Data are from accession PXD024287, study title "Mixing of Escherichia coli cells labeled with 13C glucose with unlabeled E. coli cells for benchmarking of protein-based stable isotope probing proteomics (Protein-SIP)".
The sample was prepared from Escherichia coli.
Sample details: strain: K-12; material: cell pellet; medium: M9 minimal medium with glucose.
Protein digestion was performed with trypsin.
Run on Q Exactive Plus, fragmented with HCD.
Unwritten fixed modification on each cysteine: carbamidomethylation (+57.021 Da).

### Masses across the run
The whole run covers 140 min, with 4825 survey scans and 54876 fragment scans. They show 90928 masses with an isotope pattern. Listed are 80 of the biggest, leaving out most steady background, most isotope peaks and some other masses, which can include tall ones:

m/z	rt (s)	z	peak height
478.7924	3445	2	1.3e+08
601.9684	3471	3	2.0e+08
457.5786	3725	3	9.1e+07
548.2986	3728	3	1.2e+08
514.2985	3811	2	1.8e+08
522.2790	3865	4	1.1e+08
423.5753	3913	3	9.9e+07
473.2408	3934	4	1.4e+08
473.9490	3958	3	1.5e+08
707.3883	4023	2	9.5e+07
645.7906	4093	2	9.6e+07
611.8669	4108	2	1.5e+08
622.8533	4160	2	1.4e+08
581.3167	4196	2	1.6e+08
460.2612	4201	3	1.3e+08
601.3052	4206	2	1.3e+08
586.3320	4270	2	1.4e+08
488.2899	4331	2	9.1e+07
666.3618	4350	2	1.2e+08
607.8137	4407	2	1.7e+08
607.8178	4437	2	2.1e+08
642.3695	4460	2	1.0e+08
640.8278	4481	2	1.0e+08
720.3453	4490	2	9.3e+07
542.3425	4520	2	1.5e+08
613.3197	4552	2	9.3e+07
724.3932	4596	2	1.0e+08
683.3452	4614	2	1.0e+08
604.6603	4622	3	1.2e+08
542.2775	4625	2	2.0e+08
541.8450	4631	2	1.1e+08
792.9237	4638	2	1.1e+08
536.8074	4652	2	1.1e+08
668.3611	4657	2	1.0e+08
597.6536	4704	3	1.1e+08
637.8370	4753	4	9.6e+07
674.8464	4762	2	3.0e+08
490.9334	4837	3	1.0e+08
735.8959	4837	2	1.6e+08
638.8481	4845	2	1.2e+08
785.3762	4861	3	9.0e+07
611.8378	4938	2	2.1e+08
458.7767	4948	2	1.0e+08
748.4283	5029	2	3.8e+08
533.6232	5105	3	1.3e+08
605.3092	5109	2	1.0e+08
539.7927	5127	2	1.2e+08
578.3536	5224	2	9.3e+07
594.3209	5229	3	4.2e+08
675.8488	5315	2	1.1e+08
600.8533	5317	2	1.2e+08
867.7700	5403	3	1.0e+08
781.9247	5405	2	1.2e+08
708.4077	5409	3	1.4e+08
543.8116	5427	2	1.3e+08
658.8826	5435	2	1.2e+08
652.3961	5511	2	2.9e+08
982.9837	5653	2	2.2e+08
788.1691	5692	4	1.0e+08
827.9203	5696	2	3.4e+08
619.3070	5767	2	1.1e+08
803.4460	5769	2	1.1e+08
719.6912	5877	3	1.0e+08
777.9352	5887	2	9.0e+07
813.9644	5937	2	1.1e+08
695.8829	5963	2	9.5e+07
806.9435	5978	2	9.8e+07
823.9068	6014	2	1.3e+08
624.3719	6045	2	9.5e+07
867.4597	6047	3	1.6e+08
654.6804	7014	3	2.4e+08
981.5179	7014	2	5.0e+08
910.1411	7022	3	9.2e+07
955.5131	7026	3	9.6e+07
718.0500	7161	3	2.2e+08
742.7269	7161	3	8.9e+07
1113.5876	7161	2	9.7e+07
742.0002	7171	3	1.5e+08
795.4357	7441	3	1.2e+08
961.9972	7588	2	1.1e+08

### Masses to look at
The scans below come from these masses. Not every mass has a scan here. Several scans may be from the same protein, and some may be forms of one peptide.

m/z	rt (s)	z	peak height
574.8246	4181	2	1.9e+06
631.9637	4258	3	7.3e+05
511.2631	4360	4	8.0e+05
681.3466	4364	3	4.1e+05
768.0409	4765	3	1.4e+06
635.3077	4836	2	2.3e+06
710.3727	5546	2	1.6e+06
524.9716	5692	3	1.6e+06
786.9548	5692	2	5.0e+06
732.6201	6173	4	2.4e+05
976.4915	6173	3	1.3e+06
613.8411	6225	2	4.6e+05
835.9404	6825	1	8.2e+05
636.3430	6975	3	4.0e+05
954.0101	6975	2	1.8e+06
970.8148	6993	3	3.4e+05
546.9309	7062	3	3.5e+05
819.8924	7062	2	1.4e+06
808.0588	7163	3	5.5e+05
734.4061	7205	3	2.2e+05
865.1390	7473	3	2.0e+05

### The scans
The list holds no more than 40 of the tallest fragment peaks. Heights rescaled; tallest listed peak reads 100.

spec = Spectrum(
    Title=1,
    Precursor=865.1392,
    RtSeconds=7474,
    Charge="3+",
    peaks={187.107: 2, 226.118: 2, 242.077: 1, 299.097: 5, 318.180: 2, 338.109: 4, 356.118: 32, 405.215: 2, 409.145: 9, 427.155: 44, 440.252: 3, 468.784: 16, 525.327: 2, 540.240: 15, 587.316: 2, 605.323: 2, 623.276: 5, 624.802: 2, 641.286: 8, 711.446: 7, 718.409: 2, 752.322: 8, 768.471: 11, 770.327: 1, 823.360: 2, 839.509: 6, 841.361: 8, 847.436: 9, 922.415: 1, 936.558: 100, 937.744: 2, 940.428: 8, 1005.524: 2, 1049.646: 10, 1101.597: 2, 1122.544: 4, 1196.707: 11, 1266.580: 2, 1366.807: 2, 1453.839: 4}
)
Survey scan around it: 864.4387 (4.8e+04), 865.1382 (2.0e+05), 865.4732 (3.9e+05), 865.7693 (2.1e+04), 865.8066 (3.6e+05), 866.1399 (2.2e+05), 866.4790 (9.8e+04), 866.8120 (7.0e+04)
Putative peptide: SN[-17.0265]GGGALTEAVSLSGLFIPAGPIVQVR (70%)
From: Tail-specific protease (prc, P23865), if the peptide is right
Fragment assignments: 187.107: internal-VS, 226.118: internal-PAG, 242.077: b3, 299.097: b4, 318.180: internal-GLF, 338.109: b5-H2O, 356.118: b5, 409.145: b6-H2O, 427.155: b6, 468.784: y9 2+, 525.327: y10 2+, 540.240: b7, 623.276: b8-H2O, 641.286: b8, 711.446: y6, 752.322: b9-H2O, 768.471: y7, 770.327: b9, 823.360: b10-H2O, 839.509: y8, 841.361: b10, 922.415: b11-H2O, 936.558: y9, 940.428: b11, 1049.646: y10, 1122.544: b13-H2O, 1196.707: y11, 1266.580: b15-H2O, 1366.807: y13, 1453.839: y14

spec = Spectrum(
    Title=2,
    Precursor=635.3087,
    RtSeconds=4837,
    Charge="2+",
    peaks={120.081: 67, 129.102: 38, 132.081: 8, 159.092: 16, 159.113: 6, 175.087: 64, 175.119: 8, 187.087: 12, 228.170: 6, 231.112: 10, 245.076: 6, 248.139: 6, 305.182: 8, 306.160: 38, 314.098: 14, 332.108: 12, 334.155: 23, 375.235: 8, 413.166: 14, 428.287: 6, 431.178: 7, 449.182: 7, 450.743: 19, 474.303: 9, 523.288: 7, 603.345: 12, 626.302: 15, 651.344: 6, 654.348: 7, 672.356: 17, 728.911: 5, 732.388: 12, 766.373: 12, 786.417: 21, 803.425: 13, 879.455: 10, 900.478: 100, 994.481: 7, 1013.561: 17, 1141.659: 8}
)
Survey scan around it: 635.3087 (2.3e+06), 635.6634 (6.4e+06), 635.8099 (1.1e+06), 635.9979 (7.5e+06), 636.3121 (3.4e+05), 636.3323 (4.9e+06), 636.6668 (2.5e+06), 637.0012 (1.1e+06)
Putative peptide: QFDLDQAFSAK (99%)
From: Tail-specific protease (prc, P23865)
Fragment assignments: 120.081: Imm-F, 129.102: y1-H2O, 248.139: a2, 305.182: y3, 523.288: y5, 626.302: p-H2O 2+, 651.344: y6, 766.373: y7, 879.455: y8, 994.481: y9
Apparently also in the isolation window: FWDESVKIPAEEVTVR (3+, m/z 635.66): 175.119: y1, 334.155: b2, 375.235: y3, 449.182: b3, 474.303: y4, 603.345: y5, 732.388: y6, 803.425: y7, 900.478: y8, 1013.561: y9, 1141.659: y10

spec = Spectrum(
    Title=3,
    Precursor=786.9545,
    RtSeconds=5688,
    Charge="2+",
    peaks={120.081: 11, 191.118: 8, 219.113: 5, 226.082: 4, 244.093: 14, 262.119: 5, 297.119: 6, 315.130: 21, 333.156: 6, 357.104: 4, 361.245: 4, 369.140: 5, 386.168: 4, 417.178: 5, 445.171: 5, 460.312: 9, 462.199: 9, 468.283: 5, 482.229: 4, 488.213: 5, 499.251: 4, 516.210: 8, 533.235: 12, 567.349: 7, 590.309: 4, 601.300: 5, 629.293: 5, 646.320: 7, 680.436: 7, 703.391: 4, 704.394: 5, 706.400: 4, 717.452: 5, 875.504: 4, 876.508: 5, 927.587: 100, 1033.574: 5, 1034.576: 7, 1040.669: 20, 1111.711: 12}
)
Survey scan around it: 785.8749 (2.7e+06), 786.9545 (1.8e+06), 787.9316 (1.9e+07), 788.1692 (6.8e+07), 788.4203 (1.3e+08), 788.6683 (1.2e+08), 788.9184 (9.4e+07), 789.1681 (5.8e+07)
Putative peptide: AFNEALPLTGVVLTK (99%)
From: Signal recognition particle protein (ffh, P0AGD9)
Fragment assignments: 120.081: Imm-F, 191.118: a2, 219.113: b2, 226.082: internal-NE-H2O, 244.093: internal-NE, 262.119: internal-FN, 297.119: internal-NEA-H2O, 315.130: internal-NEA, 333.156: b3, 361.245: y3, 445.171: b4-NH3, 460.312: y4, 462.199: b4, 468.283: internal-PLTGV, 516.210: b5-NH3, 533.235: b5, 567.349: internal-PLTGVV, 629.293: b6-NH3, 646.320: b6, 717.452: y7, 927.587: y9, 1040.669: y10, 1111.711: y11

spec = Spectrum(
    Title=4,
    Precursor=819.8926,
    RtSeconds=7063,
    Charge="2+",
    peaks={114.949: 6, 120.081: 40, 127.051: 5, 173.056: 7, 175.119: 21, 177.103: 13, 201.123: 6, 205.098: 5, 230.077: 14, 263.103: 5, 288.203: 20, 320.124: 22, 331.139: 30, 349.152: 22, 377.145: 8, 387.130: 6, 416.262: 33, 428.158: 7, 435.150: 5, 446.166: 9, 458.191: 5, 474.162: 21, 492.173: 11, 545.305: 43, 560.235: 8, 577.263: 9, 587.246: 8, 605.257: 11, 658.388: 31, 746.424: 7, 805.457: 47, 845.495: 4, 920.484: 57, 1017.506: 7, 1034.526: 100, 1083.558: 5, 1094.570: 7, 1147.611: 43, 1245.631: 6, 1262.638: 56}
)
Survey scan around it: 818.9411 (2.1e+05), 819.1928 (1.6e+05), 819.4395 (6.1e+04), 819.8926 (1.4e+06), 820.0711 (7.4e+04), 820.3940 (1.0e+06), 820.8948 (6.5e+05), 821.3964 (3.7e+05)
Putative peptide: GDGFDLNDFLEQLR (99%)
From: Signal recognition particle protein (ffh, P0AGD9)
Fragment assignments: 120.081: Imm-F, 173.056: b2, 175.119: y1, 177.103: internal-GF-CO, 205.098: internal-GF, 230.077: b3, 263.103: internal-FD, 288.203: y2, 320.124: internal-DGF, 349.152: a4, 377.145: b4, 416.262: y3, 435.150: internal-DGFD, 458.191: internal-DLND, 474.162: b5-H2O, 492.173: b5, 545.305: y4, 577.263: a6, 587.246: b6-H2O, 605.257: b6, 658.388: y5, 805.457: y6, 920.484: y7, 1017.506: y8-NH3, 1034.526: y8, 1147.611: y9, 1262.638: y10

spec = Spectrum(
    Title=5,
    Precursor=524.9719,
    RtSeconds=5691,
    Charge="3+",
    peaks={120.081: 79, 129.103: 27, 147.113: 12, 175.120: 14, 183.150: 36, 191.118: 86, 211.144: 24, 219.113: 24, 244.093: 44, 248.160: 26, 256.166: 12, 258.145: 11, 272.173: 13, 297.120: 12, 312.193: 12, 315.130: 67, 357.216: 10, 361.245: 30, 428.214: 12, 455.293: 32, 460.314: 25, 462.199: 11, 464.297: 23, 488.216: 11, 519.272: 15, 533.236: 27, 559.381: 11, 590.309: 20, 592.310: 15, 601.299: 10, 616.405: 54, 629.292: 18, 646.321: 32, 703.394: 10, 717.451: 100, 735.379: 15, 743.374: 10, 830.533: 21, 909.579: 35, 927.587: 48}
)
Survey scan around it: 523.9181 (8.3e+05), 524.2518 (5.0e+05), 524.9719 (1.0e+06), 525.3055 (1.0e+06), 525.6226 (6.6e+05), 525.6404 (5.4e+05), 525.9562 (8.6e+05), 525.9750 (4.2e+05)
Same neutral mass as scan 3, in a different charge state and at about the same time. The peaks in common include that scan's b2, b4, b5, b6, y3, y4, y7 and y9.
Putative peptide: AFNEALPLTGVVLTK (99%)
From: Signal recognition particle protein (ffh, P0AGD9)
Fragment assignments: 120.081: Imm-F, 129.103: y1-H2O, 147.113: y1, 183.150: internal-LP-CO, 191.118: a2, 211.144: internal-LP, 219.113: b2, 244.093: internal-NE, 248.160: y2, 256.166: internal-GVV, 258.145: internal-TGV, 297.120: internal-NEA-H2O, 312.193: internal-PLT, 315.130: internal-NEA, 357.216: internal-TGVV, 361.245: y3, 428.214: internal-NEAL, 455.293: y9-H2O 2+, 460.314: y4, 462.199: b4, 464.297: y9 2+, 533.236: b5, 559.381: y5, 616.405: y6, 629.292: b6-NH3, 646.321: b6, 717.451: y7, 743.374: b7, 830.533: y8, 909.579: y9-H2O, 927.587: y9

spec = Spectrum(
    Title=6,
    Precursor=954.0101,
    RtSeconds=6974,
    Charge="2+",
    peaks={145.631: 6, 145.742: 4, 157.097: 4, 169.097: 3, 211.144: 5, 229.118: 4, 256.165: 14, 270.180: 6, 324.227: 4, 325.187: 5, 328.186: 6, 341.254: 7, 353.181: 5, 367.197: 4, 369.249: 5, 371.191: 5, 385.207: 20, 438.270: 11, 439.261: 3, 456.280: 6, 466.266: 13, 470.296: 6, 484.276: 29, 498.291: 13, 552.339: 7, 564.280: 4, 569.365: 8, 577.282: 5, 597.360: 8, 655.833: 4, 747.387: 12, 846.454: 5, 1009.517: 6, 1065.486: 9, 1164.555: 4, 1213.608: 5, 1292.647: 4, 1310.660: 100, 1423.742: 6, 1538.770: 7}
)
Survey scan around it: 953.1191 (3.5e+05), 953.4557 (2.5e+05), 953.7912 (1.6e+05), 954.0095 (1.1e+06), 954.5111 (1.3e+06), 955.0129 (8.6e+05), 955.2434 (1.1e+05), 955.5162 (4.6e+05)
Putative peptide: VGVLDIPGFYVGLTDDVK (99%)
From: Tail-specific protease (prc, P23865)
Fragment assignments: 157.097: b2, 211.144: internal-IP, 229.118: internal-LD, 256.165: b3, 270.180: internal-GVL, 328.186: internal-VLD, 341.254: a4, 369.249: b4, 385.207: internal-GVLD, 456.280: a5, 466.266: b5-H2O, 484.276: b5, 564.280: internal-PGFYV, 569.365: a6, 577.282: y5, 597.360: b6, 655.833: y12 2+, 747.387: y7, 846.454: y8, 1009.517: y9, 1213.608: y11, 1292.647: y12-H2O, 1310.660: y12, 1423.742: y13, 1538.770: y14

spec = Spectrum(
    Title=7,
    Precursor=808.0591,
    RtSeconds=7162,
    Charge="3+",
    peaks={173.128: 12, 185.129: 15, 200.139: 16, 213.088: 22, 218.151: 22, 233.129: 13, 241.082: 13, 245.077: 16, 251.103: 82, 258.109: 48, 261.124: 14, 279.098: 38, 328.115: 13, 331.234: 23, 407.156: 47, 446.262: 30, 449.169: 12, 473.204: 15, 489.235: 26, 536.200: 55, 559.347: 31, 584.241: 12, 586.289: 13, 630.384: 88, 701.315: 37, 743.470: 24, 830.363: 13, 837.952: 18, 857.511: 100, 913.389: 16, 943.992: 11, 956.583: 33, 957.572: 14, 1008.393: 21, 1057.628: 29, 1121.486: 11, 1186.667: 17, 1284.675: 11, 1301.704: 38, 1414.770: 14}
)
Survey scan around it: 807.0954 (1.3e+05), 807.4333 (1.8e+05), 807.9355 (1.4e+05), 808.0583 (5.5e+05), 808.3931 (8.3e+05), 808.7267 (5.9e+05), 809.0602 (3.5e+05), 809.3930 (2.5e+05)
Putative peptide: DYQEPDPYLDETVNIALDLAK (99%)
From: Tail-specific protease (prc, P23865)
Fragment assignments: 185.129: internal-IA, 200.139: y2-H2O, 213.088: internal-PD, 218.151: y2, 233.129: internal-PY-CO, 245.077: internal-DE, 251.103: a2, 258.109: internal-QE, 261.124: internal-PY, 279.098: b2, 331.234: y3, 407.156: b3, 446.262: y4, 473.204: internal-PDPY, 489.235: internal-DPYL, 536.200: b4, 559.347: y5, 586.289: internal-PDPYL, 630.384: y6, 701.315: internal-PDPYLD, 743.470: y7, 837.952: y15 2+, 857.511: y8, 943.992: y17 2+, 956.583: y9, 1008.393: b8, 1057.628: y10, 1121.486: b9, 1186.667: y11, 1284.675: y12-NH3, 1301.704: y12, 1414.770: y13

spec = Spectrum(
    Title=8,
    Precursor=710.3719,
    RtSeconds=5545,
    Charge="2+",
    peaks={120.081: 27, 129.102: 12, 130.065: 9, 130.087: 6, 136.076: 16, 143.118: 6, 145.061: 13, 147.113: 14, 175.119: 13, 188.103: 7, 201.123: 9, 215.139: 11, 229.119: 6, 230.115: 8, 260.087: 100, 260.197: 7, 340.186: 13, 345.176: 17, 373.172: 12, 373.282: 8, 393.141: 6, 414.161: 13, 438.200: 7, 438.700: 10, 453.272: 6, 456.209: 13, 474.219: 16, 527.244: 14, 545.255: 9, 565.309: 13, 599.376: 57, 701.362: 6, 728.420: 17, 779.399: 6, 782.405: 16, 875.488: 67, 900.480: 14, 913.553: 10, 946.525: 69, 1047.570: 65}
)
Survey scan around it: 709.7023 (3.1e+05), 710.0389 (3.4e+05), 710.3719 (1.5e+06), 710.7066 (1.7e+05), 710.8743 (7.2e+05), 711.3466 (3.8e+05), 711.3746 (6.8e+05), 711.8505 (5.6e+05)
Putative peptide: SGDLTAFEPELLK (99%)
From: Tail-specific protease (prc, P23865)
Fragment assignments: 120.081: Imm-F, 129.102: y1-H2O, 130.087: y1-NH3, 145.061: b2, 147.113: y1, 201.123: internal-DL-CO, 215.139: internal-LT, 229.119: internal-DL, 260.087: b3, 260.197: y2, 340.186: internal-PEL, 345.176: a4, 373.172: b4, 373.282: y3, 453.272: internal-PELL, 456.209: b5-H2O, 474.219: b5, 527.244: b6-H2O, 545.255: b6, 599.376: y5, 701.362: p-H2O 2+, 728.420: y6, 875.488: y7, 946.525: y8, 1047.570: y9

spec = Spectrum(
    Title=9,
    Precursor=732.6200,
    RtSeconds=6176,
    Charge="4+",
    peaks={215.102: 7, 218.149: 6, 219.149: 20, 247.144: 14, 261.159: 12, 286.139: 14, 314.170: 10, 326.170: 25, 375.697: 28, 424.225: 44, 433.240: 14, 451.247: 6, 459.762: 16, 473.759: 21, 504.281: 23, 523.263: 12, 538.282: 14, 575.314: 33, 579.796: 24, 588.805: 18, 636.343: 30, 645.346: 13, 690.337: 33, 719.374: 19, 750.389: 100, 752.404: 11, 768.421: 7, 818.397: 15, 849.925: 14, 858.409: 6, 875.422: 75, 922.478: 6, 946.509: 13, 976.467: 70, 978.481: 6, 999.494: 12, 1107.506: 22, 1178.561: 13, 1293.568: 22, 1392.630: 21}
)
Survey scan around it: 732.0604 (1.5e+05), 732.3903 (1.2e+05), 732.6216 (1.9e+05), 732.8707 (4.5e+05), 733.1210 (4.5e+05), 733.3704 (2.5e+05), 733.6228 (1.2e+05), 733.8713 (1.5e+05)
Putative peptide: QVHASINPVETLFVVDAMTGQDAANTAK (95%)
From: Signal recognition particle protein (ffh, P0AGD9)
Fragment assignments: 215.102: internal-VD, 218.149: y2, 219.149: internal-FV-CO, 247.144: internal-FV, 261.159: internal-LF, 286.139: internal-VDA, 314.170: internal-VVD, 326.170: internal-PVE, 375.697: b7 2+, 424.225: b8 2+, 433.240: y4, 473.759: b9 2+, 504.281: y5, 523.263: b5, 538.282: b10 2+, 575.314: y6, 579.796: b11-H2O 2+, 588.805: b11 2+, 636.343: b6, 645.346: b12 2+, 690.337: y7, 750.389: b7, 768.421: b14 2+, 818.397: y8, 858.409: y9-NH3, 875.422: y9, 946.509: b9, 976.467: y10, 1107.506: y11, 1178.561: y12, 1293.568: y13, 1392.630: y14

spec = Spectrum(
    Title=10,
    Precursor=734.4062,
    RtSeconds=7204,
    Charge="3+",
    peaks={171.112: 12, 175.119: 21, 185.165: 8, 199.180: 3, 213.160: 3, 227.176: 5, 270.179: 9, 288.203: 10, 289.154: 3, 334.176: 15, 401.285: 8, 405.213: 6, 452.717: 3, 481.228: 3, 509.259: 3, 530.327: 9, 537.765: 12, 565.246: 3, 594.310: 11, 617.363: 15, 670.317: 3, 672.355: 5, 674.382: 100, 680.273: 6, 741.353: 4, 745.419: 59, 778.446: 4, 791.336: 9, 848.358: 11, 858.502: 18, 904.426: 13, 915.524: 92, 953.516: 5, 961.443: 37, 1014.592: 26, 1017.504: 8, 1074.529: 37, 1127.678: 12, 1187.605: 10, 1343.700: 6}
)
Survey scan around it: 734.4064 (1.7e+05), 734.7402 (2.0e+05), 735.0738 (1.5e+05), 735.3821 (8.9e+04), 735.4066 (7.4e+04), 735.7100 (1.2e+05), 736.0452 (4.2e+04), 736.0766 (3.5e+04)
Putative peptide: AVYACDPALILVGLAGSELIR (99%)
From: 5-oxoprolinase subunit A (pxpA, P75746)
Fragment assignments: 171.112: b2, 175.119: y1, 185.165: internal-LV-CO, 199.180: internal-LI-CO, 213.160: internal-LV, 227.176: internal-LI, 270.179: internal-LVG, 288.203: y2, 334.176: b3, 401.285: y3, 405.213: b4, 530.327: y4, 565.246: b5, 617.363: y5, 674.382: y6, 680.273: b6, 745.419: y7, 848.358: b8, 858.502: y8, 915.524: y9, 961.443: b9, 1014.592: y10, 1074.529: b10, 1127.678: y11, 1187.605: b11, 1343.700: b13

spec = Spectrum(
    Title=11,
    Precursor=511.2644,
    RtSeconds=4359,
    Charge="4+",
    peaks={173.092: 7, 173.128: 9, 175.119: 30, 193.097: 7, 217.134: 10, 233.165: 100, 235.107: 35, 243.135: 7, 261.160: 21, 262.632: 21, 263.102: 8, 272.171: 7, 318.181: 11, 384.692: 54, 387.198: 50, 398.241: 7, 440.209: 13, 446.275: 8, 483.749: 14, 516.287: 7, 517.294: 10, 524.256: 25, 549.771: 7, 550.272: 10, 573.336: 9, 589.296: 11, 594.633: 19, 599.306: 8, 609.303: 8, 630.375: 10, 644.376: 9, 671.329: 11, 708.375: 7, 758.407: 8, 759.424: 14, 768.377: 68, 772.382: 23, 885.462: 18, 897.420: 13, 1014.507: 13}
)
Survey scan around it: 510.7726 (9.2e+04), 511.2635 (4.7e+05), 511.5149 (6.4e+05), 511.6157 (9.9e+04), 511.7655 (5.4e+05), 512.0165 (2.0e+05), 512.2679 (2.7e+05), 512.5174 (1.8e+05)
Putative peptide: FLGVGEKTEALEPFHPDR (90%)
From: Signal recognition particle protein (ffh, P0AGD9)
Fragment assignments: 175.119: y1, 233.165: a2, 243.135: internal-LE, 261.160: b2, 262.632: y4 2+, 318.181: b3, 384.692: y6 2+, 387.198: y3, 440.209: y7-H2O 2+, 524.256: y4, 594.633: y16 3+, 671.329: y5, 768.377: y6, 897.420: y7

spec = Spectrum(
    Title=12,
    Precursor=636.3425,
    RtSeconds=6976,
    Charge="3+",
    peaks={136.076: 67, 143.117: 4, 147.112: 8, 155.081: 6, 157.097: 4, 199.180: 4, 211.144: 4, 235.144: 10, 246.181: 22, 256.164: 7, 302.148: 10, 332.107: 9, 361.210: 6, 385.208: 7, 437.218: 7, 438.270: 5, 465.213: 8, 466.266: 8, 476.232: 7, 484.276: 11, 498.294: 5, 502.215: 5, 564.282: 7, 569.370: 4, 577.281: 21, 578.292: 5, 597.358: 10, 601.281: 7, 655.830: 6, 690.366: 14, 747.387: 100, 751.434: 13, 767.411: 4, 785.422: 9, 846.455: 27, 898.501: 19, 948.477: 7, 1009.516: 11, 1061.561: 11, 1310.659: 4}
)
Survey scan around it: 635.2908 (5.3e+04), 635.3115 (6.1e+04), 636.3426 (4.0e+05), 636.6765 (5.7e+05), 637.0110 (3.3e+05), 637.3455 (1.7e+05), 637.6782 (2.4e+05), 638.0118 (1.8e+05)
Same neutral mass as scan 6, at another charge and at about the same time. Shared peaks include scan 6's b5, b6, y5, y7, y8, y9, y12 and y12 2+.
Putative peptide: VGVLDIPGFYVGLTDDVK (99%)
From: Tail-specific protease (prc, P23865)
Fragment assignments: 136.076: Imm-Y, 147.112: y1, 155.081: internal-PG, 157.097: b2, 211.144: internal-IP, 246.181: y2, 256.164: b3, 302.148: internal-PGF, 332.107: internal-TDD, 361.210: y3, 385.208: internal-GVLD, 465.213: internal-PGFY, 466.266: b5-H2O, 476.232: y4, 484.276: b5, 564.282: internal-PGFYV, 577.281: y5, 597.358: b6, 655.830: y12 2+, 690.366: y6, 747.387: y7, 751.434: b8, 846.455: y8, 898.501: b9, 1009.516: y9, 1061.561: b10, 1310.659: y12

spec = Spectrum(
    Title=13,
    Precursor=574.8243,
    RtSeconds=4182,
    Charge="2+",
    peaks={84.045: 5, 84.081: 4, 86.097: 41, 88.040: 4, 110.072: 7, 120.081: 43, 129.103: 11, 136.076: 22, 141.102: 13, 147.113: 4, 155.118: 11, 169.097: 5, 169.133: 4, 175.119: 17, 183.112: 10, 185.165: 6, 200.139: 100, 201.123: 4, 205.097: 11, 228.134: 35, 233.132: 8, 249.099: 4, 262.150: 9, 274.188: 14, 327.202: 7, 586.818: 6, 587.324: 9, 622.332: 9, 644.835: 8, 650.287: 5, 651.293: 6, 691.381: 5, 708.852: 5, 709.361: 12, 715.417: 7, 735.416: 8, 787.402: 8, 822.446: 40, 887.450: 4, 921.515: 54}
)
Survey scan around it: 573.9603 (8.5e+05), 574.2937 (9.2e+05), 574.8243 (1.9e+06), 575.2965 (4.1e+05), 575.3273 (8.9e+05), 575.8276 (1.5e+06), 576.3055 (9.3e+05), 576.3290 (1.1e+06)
Putative peptide: NIVSLNYAVR (99%)
From: Tail-specific protease (prc, P23865)
Fragment assignments: 86.097: Imm-L/I, 136.076: Imm-Y, 175.119: y1, 183.112: internal-SL-H2O, 200.139: a2, 201.123: internal-SL, 228.134: b2, 274.188: y2, 327.202: b3, 622.332: y5, 735.416: y6, 787.402: b7-NH3, 822.446: y7, 921.515: y8

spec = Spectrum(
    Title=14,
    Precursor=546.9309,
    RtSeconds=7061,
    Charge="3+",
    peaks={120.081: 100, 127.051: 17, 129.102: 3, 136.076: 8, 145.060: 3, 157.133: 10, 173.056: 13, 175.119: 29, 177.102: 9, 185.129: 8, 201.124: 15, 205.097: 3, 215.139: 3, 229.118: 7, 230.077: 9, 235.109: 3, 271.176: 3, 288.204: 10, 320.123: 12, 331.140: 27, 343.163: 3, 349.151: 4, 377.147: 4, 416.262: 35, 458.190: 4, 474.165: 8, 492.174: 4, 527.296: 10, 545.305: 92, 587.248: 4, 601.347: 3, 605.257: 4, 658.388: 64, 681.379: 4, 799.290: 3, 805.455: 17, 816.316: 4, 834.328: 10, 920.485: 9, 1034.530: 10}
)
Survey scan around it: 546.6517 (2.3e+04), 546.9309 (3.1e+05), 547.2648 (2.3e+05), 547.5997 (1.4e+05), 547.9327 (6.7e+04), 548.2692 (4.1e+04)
The same neutral mass as scan 4, in a different charge state and at about the same time. Shared peaks include scan 4's y1, y2, y3, y4, y5, y6, y7 and y8.
Putative peptide: GDGFDLNDFLEQLR (99%)
From: Signal recognition particle protein (ffh, P0AGD9)
Fragment assignments: 120.081: Imm-F, 145.060: a2, 173.056: b2, 175.119: y1, 177.102: internal-GF-CO, 201.124: internal-DL-CO, 205.097: internal-GF, 229.118: internal-DL, 230.077: b3, 271.176: y2-NH3, 288.204: y2, 320.123: internal-DGF, 343.163: internal-DLN, 349.151: a4, 377.147: b4, 416.262: y3, 458.190: internal-DLND, 474.165: b5-H2O, 492.174: b5, 527.296: y4-H2O, 545.305: y4, 587.248: b6-H2O, 605.257: b6, 658.388: y5, 805.455: y6, 816.316: b8-H2O, 834.328: b8, 920.485: y7, 1034.530: y8

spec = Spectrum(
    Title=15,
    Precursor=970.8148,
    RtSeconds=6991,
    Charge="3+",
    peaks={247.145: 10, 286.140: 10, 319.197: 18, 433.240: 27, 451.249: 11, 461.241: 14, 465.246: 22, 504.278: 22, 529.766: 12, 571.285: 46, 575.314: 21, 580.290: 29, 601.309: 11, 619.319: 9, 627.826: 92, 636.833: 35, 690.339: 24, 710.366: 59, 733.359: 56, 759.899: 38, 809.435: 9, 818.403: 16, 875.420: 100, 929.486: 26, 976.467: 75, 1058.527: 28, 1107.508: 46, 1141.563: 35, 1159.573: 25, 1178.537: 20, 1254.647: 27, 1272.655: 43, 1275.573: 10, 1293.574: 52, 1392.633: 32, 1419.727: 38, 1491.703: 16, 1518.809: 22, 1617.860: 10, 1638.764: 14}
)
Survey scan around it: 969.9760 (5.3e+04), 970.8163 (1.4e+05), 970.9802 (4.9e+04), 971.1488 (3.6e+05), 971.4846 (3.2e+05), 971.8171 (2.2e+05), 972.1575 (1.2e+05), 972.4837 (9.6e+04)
Compared with scan 9, this peptide measures about 17.03 Da lighter. The peaks in common include that scan's y7, y8, y9, y10, y11, y12, y13 and y14. Moved by the same mass, divided by the ion's charge: scan 9's b6 to 619.319, b7 to 733.359, b9 to 929.486, b9 2+ to 465.246, b10 2+ to 529.766.
Putative peptide: [-17.0265]-QVHASINPVETLFVVDAMTGQDAANTAK (99%)
From: Signal recognition particle protein (ffh, P0AGD9)
Fragment assignments: 247.145: internal-FV, 286.140: internal-VDA, 319.197: y3, 433.240: y4, 461.241: internal-FVVD, 465.246: b9 2+, 504.278: y5, 529.766: b10 2+, 571.285: b11-H2O 2+, 575.314: y6, 580.290: b11 2+, 601.309: b6-H2O, 619.319: b6, 627.826: b12-H2O 2+, 636.833: b12 2+, 690.339: y7, 710.366: b13 2+, 733.359: b7, 759.899: b14 2+, 809.435: b15 2+, 818.403: y8, 875.420: y9, 929.486: b9, 976.467: y10, 1058.527: b10, 1107.508: y11, 1141.563: b11-H2O, 1159.573: b11, 1178.537: y12, 1254.647: b12-H2O, 1272.655: b12, 1293.574: y13, 1392.633: y14, 1419.727: b13, 1491.703: y15, 1617.860: b15, 1638.764: y16

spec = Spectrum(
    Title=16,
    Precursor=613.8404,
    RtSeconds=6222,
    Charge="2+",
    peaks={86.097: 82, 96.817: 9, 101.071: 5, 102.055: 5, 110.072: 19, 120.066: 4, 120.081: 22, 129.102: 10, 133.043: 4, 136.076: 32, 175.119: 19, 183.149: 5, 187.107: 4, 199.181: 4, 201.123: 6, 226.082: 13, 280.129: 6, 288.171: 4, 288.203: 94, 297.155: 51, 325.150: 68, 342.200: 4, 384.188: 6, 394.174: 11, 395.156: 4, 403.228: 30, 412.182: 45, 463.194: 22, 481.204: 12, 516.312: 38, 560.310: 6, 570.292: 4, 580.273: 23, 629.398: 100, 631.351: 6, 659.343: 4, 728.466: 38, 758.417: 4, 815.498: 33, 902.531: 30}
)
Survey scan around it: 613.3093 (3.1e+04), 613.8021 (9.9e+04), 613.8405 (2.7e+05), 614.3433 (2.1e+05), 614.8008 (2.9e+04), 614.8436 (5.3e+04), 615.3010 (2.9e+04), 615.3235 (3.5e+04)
Putative peptide: [-17.0265]-QNVSSVIIDLR (99%)
From: Tail-specific protease (prc, P23865)
Fragment assignments: 86.097: Imm-L/I, 101.071: Imm-Q, 175.119: y1, 187.107: internal-VS, 226.082: b2, 288.203: y2, 297.155: a3, 325.150: b3, 342.200: internal-IID, 384.188: a4, 394.174: b4-H2O, 395.156: b4-NH3, 403.228: y3, 412.182: b4, 481.204: b5-H2O, 516.312: y4, 580.273: b6-H2O, 629.398: y5, 728.466: y6, 815.498: y7, 902.531: y8

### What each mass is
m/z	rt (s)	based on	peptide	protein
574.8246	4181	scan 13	NIVSLNYAVR	prc
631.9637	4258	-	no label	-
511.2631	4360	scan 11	FLGVGEKTEALEPFHPDR	ffh
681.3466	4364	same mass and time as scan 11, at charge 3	FLGVGEKTEALEPFHPDR	ffh
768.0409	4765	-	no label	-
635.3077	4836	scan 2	QFDLDQAFSAK	prc
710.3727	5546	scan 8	SGDLTAFEPELLK	prc
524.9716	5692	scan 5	AFNEALPLTGVVLTK	ffh
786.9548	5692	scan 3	AFNEALPLTGVVLTK	ffh
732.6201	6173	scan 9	QVHASINPVETLFVVDAMTGQDAANTAK	ffh
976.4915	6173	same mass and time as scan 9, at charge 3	QVHASINPVETLFVVDAMTGQDAANTAK	ffh
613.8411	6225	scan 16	[-17.0265]-QNVSSVIIDLR	prc
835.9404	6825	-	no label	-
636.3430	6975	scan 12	VGVLDIPGFYVGLTDDVK	prc
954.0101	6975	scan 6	VGVLDIPGFYVGLTDDVK	prc
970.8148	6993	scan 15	[-17.0265]-QVHASINPVETLFVVDAMTGQDAANTAK	ffh
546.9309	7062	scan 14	GDGFDLNDFLEQLR	ffh
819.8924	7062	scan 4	GDGFDLNDFLEQLR	ffh
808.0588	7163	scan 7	DYQEPDPYLDETVNIALDLAK	prc
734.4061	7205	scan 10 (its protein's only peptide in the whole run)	AVYACDPALILVGLAGSELIR	pxpA (rests on one peptide)
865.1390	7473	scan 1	SN[-17.0265]GGGALTEAVSLSGLFIPAGPIVQVR (uncertain)	prc, if the peptide is right

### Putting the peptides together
- Scans 2, 6, 7, 8, 12, 13 and 16: 6 peptides of Tail-specific protease (prc, P23865). These scans cover residues 59-69, 357-374, 383-393, 561-573, 603-612 and 648-668 of its 682 residues. Scan 1 may belong here too.
- Scans 3, 4, 5, 9, 11, 14 and 15: 4 peptides of Signal recognition particle protein (ffh, P0AGD9). These scans cover residues 207-249, 272-289 and 326-339 of its 453 residues.